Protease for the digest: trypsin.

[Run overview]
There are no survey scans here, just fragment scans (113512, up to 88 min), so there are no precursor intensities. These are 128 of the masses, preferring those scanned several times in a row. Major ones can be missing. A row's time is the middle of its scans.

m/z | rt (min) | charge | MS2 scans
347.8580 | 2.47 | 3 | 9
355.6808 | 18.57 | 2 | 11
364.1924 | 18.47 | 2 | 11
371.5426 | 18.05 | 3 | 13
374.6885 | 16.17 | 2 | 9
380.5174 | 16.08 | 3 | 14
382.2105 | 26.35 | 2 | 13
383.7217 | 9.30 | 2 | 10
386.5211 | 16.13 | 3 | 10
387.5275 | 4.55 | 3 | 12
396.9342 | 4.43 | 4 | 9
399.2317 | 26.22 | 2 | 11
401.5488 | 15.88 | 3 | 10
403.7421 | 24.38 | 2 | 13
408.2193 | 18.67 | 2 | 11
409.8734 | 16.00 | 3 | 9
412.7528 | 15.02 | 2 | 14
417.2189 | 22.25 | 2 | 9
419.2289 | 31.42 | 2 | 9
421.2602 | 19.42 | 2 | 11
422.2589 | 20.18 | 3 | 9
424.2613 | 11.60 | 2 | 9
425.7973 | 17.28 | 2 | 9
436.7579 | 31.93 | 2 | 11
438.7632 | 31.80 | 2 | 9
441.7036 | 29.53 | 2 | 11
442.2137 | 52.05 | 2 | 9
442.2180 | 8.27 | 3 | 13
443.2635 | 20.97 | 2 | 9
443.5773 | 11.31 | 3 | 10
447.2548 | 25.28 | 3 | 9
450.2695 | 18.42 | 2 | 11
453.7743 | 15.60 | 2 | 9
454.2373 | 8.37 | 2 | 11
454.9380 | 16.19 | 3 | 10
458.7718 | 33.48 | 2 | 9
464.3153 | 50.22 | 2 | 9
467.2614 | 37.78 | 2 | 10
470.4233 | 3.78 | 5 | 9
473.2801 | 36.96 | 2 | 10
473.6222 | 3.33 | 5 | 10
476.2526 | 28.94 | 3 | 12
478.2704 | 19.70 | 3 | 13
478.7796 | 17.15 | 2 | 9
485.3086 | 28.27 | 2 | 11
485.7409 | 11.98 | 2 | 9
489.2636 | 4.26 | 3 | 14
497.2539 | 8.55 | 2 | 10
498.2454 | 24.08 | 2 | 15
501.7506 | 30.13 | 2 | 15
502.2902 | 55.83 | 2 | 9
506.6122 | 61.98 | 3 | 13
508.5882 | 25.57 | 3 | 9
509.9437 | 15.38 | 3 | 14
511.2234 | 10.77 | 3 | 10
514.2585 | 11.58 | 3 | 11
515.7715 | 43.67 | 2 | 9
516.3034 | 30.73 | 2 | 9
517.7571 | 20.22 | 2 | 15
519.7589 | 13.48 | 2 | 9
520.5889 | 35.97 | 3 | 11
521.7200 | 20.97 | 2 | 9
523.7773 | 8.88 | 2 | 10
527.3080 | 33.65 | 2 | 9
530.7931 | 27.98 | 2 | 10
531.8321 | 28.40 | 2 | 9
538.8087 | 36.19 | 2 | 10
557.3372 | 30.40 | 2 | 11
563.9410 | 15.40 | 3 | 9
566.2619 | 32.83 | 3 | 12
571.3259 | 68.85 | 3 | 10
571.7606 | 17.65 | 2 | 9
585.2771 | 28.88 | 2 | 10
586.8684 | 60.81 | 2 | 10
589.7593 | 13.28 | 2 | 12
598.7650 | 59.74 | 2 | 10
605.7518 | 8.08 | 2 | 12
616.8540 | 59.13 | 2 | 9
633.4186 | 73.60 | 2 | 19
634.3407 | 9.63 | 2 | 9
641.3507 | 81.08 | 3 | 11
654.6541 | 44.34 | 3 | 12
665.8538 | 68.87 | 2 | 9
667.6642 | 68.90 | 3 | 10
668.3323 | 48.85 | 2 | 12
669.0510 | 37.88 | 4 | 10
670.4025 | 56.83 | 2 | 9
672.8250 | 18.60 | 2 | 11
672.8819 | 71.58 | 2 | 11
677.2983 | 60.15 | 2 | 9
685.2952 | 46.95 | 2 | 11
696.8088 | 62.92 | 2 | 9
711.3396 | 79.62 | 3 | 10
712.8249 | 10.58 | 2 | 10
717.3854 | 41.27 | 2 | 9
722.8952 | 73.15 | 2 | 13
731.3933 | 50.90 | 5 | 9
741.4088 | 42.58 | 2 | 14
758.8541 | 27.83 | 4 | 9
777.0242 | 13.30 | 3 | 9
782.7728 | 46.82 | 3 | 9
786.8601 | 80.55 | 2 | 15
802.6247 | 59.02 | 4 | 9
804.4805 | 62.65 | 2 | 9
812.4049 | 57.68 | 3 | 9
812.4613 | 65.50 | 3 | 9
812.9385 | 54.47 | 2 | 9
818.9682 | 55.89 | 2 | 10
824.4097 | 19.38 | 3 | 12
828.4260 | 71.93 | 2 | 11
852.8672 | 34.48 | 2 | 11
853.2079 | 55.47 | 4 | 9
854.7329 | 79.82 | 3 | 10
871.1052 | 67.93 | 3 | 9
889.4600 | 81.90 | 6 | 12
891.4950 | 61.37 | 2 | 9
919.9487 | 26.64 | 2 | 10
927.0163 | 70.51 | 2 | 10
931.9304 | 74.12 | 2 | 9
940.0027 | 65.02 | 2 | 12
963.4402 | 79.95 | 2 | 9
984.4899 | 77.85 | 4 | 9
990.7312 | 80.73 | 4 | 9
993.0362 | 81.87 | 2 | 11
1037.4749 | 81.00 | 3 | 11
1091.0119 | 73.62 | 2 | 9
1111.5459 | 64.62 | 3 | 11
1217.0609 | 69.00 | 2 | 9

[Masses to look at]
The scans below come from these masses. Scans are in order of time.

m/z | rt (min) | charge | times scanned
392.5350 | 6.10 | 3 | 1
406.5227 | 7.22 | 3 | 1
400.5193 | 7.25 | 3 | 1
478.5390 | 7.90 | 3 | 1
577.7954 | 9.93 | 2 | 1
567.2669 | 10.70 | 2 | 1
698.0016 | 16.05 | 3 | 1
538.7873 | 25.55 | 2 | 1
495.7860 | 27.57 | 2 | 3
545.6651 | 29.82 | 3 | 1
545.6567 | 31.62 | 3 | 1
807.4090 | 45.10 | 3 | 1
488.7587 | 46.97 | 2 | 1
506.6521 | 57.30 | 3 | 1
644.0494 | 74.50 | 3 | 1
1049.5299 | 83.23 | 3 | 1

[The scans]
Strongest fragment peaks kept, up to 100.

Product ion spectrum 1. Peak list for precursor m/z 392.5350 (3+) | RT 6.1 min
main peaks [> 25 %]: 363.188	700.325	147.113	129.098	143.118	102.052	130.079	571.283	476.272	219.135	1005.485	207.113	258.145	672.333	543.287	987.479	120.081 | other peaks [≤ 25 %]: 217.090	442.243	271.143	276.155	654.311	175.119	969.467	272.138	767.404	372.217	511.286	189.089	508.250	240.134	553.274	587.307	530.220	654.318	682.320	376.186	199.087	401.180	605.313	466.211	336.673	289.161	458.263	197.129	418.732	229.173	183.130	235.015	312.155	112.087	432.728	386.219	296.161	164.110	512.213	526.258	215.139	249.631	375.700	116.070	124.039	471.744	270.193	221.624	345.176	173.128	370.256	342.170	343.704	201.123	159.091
Rank 1: GLRDEELSEK
Assignment confidence: almost certain, 99%
Other possibilities: nothing close
Peak annotations: 363.19 (y3); 700.33 (b6); 147.11 (y1); 143.12 (a2); 571.28 (b5); 476.27 (y4); 1005.49 (y8); 258.15 (y2-H2O); 672.33 (a6); 543.29 (a5); 987.48 (y8-H2O); 442.24 (b4); 276.16 (y2); 272.14 (int. RD); 553.27 (b5-H2O); 587.31 (y5-H2O); 530.22 (int. RDEE); 682.32 (b6-H2O); 401.18 (int. RDE); 605.31 (y5); 458.26 (y4-H2O); 112.09 (Imm-R-NH3); 164.11 (b3^2); 270.19 (int. LR); 221.62 (b4^2); 345.18 (y3-H2O); 173.13 (int. LS-CO); 201.12 (int. LS)

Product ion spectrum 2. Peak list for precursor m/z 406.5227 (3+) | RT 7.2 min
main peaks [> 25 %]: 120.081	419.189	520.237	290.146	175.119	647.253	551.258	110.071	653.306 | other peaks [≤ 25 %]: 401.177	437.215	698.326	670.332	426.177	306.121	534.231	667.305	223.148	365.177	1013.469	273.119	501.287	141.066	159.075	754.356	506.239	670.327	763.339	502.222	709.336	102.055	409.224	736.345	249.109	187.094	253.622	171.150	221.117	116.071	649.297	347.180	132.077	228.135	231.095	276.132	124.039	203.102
Rank 1: GEHINFTEDR
Assignment confidence: almost certain, 99%
Other possibilities: nothing close
Peak annotations: 120.08 (Imm-F); 419.19 (y3); 520.24 (y4); 290.15 (y2); 175.12 (y1); 551.26 (b5); 110.07 (Imm-H); 401.18 (y3-H2O); 437.22 (b4); 698.33 (b6); 670.33 (a6); 306.12 (b3-H2O); 534.23 (b5-NH3); 667.31 (y5); 273.12 (y2-NH3); 159.08 (a2); 763.34 (y6-H2O); 502.22 (y4-H2O); 102.06 (Imm-E); 649.30 (y5-H2O); 228.14 (int. IN); 231.10 (int. TE); 276.13 (b5^2); 203.10 (int. TE-CO)

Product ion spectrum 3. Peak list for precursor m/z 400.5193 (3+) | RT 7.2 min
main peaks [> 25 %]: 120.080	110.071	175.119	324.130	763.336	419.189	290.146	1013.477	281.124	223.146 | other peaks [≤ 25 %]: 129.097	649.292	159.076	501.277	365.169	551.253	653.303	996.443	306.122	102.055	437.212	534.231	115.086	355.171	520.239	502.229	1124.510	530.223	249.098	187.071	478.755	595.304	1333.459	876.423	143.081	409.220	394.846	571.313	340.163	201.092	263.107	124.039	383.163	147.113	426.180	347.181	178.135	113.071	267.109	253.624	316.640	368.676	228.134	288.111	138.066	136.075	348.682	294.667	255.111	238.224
Compared with scan 2, this peptide measures about 18.01 Da lighter. Shared peaks include that scan's b4, b5, y1, y2 and y3. Shifted by that mass: scan 2's y4 to 502.23, y5 to 649.29.
Rank 1: GEHINFT(-h2o)EDR
Assignment confidence: more likely than not, 70%
Other possibilities: GEHINFTE(-h2o)DR - less likely, 5%; another sequence or form - less likely, 25%
Too few site-determining ions to place the modification firmly.
Peak annotations (first sequence): 120.08 (Imm-F); 110.07 (Imm-H); 175.12 (y1); 324.13 (b3); 763.34 (y6); 419.19 (y3); 290.15 (y2); 1013.48 (y8); 649.29 (y5); 159.08 (a2); 551.25 (b5); 996.44 (y8-NH3); 306.12 (b3-H2O); 102.06 (Imm-E); 437.21 (b4); 534.23 (b5-NH3); 502.23 (y4); 1124.51 (y9-H2O); 249.10 (int. EH-H2O); 187.07 (b2); 876.42 (y7); 409.22 (a4); 394.85 (precursor-NH3^3); 201.09 (y3-H2O^2); 267.11 (int. EH); 316.64 (y5-NH3^2); 228.13 (int. IN)

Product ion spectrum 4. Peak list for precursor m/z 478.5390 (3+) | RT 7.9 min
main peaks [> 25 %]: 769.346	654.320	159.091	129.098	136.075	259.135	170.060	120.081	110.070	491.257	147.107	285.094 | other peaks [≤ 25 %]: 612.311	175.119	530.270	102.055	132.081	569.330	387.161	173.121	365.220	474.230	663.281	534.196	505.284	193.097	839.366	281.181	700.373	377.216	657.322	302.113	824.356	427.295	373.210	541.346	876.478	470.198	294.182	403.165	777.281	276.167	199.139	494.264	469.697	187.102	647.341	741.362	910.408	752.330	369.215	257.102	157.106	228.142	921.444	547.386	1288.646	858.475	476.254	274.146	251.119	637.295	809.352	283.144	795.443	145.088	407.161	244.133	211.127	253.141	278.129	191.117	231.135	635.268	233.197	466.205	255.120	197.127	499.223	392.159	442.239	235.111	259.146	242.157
Rank 1: DRDM(ox)ENYEAFK
Assignment confidence: highly likely, 85%
Other possibilities: another sequence or form - less likely, 15%
Peak annotations: 136.08 (Imm-Y); 120.08 (Imm-F); 102.06 (Imm-E); 387.16 (b3); 365.22 (y3); 534.20 (b4); 657.32 (y5); 470.20 (b4-CH4SO); 294.18 (y2); 777.28 (b6); 494.26 (y4); 476.25 (y4-H2O)

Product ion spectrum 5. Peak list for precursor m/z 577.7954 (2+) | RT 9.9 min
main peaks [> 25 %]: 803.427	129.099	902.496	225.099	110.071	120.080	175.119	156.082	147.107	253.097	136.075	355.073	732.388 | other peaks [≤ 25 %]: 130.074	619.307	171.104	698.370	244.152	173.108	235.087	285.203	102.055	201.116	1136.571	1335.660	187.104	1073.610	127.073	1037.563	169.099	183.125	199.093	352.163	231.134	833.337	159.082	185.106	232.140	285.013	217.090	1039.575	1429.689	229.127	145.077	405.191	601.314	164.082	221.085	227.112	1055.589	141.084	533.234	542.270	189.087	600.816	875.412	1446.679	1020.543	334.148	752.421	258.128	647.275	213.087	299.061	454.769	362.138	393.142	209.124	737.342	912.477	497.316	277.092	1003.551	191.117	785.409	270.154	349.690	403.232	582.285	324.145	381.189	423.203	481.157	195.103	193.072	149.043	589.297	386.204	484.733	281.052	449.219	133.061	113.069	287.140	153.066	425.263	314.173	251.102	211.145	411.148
Rank 1: DHVALSEVER
Assignment confidence: almost certain, 99%
Other possibilities: nothing close
Peak annotations: 803.43 (y7); 902.50 (y8); 225.10 (a2); 110.07 (Imm-H); 175.12 (y1); 253.10 (b2); 732.39 (y6); 619.31 (y5); 235.09 (b2-H2O); 102.06 (Imm-E); 352.16 (b3); 405.19 (b4-H2O); 334.15 (b3-H2O); 785.41 (y7-H2O); 403.23 (y3); 423.20 (b4); 386.20 (y3-NH3); 287.14 (y2-NH3)

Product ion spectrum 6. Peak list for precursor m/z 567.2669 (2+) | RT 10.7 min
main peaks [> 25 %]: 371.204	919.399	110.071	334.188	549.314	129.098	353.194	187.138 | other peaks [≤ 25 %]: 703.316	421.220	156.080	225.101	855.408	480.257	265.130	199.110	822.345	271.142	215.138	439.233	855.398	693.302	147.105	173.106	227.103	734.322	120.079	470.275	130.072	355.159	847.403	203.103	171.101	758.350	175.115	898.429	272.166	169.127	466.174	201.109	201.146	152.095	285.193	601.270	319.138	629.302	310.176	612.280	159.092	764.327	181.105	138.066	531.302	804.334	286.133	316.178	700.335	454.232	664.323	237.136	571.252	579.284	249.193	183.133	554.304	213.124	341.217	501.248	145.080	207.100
Rank 1: LTPEQVM(ox)YH
Assignment confidence: almost certain, 99%
Other possibilities: nothing close
Peak annotations: 919.40 (y7); 110.07 (Imm-H); 156.08 (y1); 822.35 (y6); 215.14 (b2); 855.40 (y7-CH4SO); 693.30 (y5); 355.16 (int. PEQ); 758.35 (y6-CH4SO); 466.17 (y3); 319.14 (y2); 629.30 (y5-CH4SO); 764.33 (int. PEQVM(ox)Y); 138.07 (y1-H2O); 804.33 (y6-H2O); 454.23 (int. PEQV); 501.25 (y4-CH4SO)

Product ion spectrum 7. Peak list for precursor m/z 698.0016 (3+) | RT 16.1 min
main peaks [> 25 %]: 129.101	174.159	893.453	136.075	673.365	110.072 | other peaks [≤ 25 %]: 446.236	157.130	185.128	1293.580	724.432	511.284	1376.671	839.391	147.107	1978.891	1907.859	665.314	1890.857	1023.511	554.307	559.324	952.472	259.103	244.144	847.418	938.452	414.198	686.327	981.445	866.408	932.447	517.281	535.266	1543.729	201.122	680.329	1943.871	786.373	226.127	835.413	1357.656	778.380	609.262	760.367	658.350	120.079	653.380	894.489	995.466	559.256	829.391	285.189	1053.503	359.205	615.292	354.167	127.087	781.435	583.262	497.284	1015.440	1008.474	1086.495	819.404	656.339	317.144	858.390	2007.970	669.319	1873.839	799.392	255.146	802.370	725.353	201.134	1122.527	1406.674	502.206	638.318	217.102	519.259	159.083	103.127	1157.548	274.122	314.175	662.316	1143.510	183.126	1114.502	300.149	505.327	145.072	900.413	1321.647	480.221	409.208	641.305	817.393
Rank 1: IASYNHLGNNDGYNLSSPR
Assignment confidence: almost certain, 99%
Other possibilities: nothing close
Peak annotations: 893.45 (y8); 136.08 (Imm-Y); 673.37 (y6); 110.07 (Imm-H); 446.24 (y4); 185.13 (b2); 1293.58 (y12); 839.39 (b8-NH3); 1978.89 (y18); 1907.86 (y17); 1890.86 (y17-NH3); 559.32 (y5); 952.47 (b9-H2O); 686.33 (b6); 981.45 (y18-NH3^2); 1543.73 (y14); 829.39 (y15^2); 359.21 (y3); 1008.47 (y9); 819.40 (y7-NH3); 656.34 (y6-NH3); 858.39 (b16-H2O^2); 255.15 (y2-NH3); 1122.53 (y10); 1406.67 (y13); 502.21 (int. SYNH)

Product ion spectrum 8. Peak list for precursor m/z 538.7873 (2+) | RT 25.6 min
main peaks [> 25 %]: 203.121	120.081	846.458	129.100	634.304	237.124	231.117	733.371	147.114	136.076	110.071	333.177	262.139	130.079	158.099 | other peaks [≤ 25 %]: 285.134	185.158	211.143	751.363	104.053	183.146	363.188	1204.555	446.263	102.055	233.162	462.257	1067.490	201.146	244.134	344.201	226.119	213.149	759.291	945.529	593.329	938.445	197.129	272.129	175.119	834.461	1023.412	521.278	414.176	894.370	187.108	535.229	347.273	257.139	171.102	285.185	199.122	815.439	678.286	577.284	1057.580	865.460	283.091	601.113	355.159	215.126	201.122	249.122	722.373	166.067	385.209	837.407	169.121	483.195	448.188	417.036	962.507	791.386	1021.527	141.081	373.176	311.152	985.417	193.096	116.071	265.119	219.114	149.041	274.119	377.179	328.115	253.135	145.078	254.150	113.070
Rank 1: MVLVGDVTDK
Assignment confidence: almost certain, 99%
Other possibilities: nothing close
Peak annotations: 203.12 (a2); 846.46 (y8); 634.30 (y6); 231.12 (b2); 733.37 (y7); 147.11 (y1); 262.14 (y2); 104.05 (Imm-M); 363.19 (y3); 462.26 (y4); 244.13 (y2-H2O); 344.20 (b3); 945.53 (y9); 815.44 (b8); 577.28 (y5); 385.21 (int. LVGD)
Probable co-eluting peptide: TYFHETDEFIADK, 3+, precursor 539.25. Ions: 265.12 (b2); 333.18 (y3); 446.26 (y4); 593.33 (y5); 678.29 (b5); 722.37 (y6); 894.37 (b7); 938.45 (y8); 1023.41 (b8); 1067.49 (y9); 1204.56 (y10)

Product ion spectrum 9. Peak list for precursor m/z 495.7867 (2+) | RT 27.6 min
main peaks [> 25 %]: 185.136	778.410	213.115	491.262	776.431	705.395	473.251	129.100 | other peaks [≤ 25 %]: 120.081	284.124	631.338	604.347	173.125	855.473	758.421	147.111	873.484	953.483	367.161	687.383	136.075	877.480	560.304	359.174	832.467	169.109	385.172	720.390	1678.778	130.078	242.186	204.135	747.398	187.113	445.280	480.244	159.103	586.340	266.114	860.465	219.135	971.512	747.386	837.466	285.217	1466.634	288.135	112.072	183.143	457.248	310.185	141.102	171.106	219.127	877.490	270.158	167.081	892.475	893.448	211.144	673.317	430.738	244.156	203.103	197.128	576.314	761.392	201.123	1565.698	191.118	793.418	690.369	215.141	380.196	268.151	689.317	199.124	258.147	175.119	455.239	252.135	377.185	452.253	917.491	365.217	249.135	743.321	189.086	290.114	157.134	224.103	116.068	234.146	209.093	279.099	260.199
Rank 1: LVFADANIK
Assignment confidence: almost certain, 99%
Other possibilities: nothing close
Peak annotations: 778.41 (y7); 120.08 (Imm-F); 631.34 (y6); 147.11 (y1); 877.48 (y8); 560.30 (y5); 242.19 (y2-H2O); 445.28 (y4); 860.47 (y8-NH3); 761.39 (y7-NH3); 260.20 (y2)

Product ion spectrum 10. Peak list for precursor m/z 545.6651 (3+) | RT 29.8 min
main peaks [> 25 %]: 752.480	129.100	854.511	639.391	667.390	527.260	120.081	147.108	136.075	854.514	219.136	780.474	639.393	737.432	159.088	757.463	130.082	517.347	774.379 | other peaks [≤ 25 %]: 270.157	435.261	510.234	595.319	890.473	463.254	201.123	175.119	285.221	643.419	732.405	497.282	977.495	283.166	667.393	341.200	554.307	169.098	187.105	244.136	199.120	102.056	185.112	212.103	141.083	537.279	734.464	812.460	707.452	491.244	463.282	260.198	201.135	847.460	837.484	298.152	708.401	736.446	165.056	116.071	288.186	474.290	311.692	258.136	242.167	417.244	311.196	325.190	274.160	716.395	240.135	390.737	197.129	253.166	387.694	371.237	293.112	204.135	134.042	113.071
Rank 1: RKPDGILPNGLNVIK picked at isotope +1
Assignment confidence: almost certain, 99%
Other possibilities: nothing close
Peak annotations: 752.48 (a7); 854.51 (y8); 667.39 (b6); 780.47 (b7); 639.39 (a6); 757.46 (y7); 643.42 (y6); 497.28 (b4); 554.31 (b5); 537.28 (b5-NH3); 260.20 (y2); 837.48 (y8-NH3); 325.19 (b6-H2O^2); 390.74 (b7^2)

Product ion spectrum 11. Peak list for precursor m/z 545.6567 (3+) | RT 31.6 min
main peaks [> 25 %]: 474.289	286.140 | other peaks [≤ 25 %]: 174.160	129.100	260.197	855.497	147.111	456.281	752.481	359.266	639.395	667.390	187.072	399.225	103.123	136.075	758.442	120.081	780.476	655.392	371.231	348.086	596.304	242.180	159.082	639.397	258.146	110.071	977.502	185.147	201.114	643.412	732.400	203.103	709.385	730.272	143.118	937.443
Rank 1: RKPDGILPN(deam)GLNVIK
Assignment confidence: almost certain, 98%
Other possibilities: nothing close
Peak annotations: 260.20 (y2); 855.50 (y8); 147.11 (y1); 456.28 (y4-NH3); 752.48 (a7); 359.27 (y3); 639.40 (a6); 667.39 (b6); 758.44 (y7); 780.48 (b7); 643.41 (y6)

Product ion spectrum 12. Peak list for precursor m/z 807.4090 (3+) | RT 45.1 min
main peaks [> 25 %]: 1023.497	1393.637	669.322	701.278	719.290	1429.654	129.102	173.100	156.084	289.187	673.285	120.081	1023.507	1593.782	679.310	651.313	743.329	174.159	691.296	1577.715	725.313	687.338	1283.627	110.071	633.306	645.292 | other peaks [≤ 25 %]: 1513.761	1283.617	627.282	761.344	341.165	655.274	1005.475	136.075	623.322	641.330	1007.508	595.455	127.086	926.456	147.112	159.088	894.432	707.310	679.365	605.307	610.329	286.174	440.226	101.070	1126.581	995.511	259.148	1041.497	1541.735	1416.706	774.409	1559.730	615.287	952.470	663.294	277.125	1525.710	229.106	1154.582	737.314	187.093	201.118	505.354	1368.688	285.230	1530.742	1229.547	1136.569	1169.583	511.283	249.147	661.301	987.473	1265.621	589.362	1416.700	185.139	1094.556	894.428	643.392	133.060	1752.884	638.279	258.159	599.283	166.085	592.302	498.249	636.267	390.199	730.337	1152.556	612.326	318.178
Rank 1: LEHGDKVDIFEIPETGEYSIK picked at isotope +1
Assignment confidence: highly likely, 90%
Other possibilities: nothing close
Peak annotations: 1023.50 (y9); 129.10 (y1-H2O); 120.08 (Imm-F); 1283.63 (b11); 110.07 (Imm-H); 633.31 (y11^2); 1005.48 (y9-H2O); 136.08 (Imm-Y); 1007.51 (b9); 926.46 (y8); 147.11 (y1); 894.43 (b8); 1126.58 (a10); 1154.58 (b10); 1136.57 (y10); 1265.62 (y11); 390.20 (b7^2)

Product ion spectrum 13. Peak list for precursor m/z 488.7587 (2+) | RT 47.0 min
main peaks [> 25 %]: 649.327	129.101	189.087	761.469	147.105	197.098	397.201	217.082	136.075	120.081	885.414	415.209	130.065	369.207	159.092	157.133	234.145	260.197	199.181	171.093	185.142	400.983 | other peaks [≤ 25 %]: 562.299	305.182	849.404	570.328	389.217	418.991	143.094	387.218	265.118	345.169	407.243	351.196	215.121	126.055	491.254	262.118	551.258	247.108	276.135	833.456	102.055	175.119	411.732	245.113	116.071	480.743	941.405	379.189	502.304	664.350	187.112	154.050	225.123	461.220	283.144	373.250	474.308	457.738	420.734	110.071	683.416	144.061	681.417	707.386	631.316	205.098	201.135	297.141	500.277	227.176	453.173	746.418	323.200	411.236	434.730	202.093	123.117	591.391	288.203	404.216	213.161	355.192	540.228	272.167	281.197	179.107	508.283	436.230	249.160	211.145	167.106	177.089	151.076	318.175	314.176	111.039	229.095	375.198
Rank 1: (ac)-TALSAWASK
Assignment confidence: almost certain, 99%
Other possibilities: nothing close
Peak annotations: 649.33 (y6); 397.20 (b4-H2O); 159.09 (Imm-W); 234.15 (y2); 562.30 (y5); 305.18 (y3); 491.25 (y4); 833.46 (y8); 116.07 (a1); 631.32 (y6-H2O)

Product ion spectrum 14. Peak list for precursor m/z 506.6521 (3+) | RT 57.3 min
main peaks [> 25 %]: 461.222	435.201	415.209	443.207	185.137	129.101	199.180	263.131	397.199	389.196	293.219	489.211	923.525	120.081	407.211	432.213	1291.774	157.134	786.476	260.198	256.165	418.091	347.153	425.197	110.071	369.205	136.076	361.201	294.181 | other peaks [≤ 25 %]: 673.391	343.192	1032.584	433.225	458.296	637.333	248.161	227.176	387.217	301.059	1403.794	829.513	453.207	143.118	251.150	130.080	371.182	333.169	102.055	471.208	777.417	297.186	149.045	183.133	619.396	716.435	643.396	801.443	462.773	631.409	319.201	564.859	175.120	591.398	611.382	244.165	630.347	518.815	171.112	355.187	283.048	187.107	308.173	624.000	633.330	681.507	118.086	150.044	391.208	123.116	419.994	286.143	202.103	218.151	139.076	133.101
Rank 1: ILAALLHIGNIEIK
Assignment confidence: highly likely, 85%
Other possibilities: another sequence or form - less likely, 15%
Peak annotations: 129.10 (y1-H2O); 199.18 (a2); 923.53 (y8); 1291.77 (y12); 786.48 (y7); 260.20 (y2); 110.07 (Imm-H); 673.39 (y6); 227.18 (b2); 102.06 (Imm-E); 518.82 (y9^2)

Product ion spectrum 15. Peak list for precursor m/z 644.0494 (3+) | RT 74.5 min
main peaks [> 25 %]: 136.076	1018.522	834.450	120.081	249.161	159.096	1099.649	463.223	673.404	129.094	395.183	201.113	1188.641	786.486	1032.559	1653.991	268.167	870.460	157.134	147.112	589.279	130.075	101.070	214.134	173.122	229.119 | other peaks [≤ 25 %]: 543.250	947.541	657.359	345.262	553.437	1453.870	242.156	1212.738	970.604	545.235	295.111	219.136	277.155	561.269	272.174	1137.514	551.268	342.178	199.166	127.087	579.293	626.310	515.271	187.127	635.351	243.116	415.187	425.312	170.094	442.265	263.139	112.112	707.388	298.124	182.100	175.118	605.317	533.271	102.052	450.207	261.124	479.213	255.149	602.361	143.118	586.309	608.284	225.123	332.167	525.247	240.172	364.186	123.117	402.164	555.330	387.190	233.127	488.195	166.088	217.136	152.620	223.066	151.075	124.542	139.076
Rank 1: LYSIQLLEALIATRPTK
Assignment confidence: almost certain, 99%
Other possibilities: nothing close
Peak annotations: 136.08 (Imm-Y); 249.16 (a2); 1099.65 (y10); 673.40 (y6); 786.49 (y7); 1653.99 (y15); 147.11 (y1); 101.07 (Imm-Q); 1453.87 (y13); 242.16 (y4-H2O^2); 1212.74 (y11); 970.60 (y9); 277.16 (b2); 442.27 (int. SIQL); 602.36 (y5); 364.19 (b3)

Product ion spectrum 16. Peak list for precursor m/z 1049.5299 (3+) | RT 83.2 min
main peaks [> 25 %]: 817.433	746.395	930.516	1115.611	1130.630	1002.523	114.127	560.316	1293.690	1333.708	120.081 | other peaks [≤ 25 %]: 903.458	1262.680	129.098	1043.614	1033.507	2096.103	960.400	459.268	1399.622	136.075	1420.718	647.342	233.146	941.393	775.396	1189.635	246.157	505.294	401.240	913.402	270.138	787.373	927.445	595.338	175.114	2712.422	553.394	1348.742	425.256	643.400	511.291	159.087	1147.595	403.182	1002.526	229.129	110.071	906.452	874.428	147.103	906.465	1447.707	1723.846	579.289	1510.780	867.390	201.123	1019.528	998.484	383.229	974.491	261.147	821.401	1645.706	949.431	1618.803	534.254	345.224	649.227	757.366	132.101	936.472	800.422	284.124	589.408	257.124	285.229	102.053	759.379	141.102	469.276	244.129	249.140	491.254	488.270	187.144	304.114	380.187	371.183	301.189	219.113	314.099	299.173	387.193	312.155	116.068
Rank 1: KFEEIGAQVLFASTDSEYSLLAWTNVAR picked at isotope +1
Assignment confidence: almost certain, 99%
Other possibilities: nothing close
Peak annotations: 817.43 (y7); 746.40 (y6); 930.52 (y8); 1115.61 (b10); 1130.63 (y10); 560.32 (y5); 1293.69 (y11); 1333.71 (b12); 120.08 (Imm-F); 903.46 (b8); 1262.68 (b11); 1043.61 (y9); 459.27 (y4); 136.08 (Imm-Y); 647.34 (b5); 775.40 (b7); 246.16 (y2); 1002.53 (b9); 229.13 (y2-NH3); 1723.85 (b16); 201.12 (int. SL); 1618.80 (b15-H2O); 534.25 (b4); 345.22 (y3); 257.12 (int. GAQ); 304.11 (int. STD); 219.11 (int. FA); 299.17 (int. AQV)

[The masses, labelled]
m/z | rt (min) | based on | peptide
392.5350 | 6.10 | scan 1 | GLRDEELSEK
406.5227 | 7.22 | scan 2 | GEHINFTEDR
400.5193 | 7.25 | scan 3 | GEHINFT(-h2o)EDR (uncertain)
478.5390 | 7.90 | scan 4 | DRDM(ox)ENYEAFK
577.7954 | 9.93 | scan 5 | DHVALSEVER
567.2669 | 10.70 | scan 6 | LTPEQVM(ox)YH
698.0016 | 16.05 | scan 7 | IASYNHLGNNDGYNLSSPR
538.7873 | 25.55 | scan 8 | MVLVGDVTDK
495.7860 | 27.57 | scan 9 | LVFADANIK
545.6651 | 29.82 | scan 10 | RKPDGILPNGLNVIK picked at isotope +1
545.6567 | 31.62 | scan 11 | RKPDGILPN(deam)GLNVIK
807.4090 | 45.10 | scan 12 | LEHGDKVDIFEIPETGEYSIK picked at isotope +1
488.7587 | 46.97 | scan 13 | (ac)-TALSAWASK
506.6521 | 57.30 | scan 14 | ILAALLHIGNIEIK
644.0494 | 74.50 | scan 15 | LYSIQLLEALIATRPTK
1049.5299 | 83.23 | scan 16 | KFEEIGAQVLFASTDSEYSLLAWTNVAR picked at isotope +1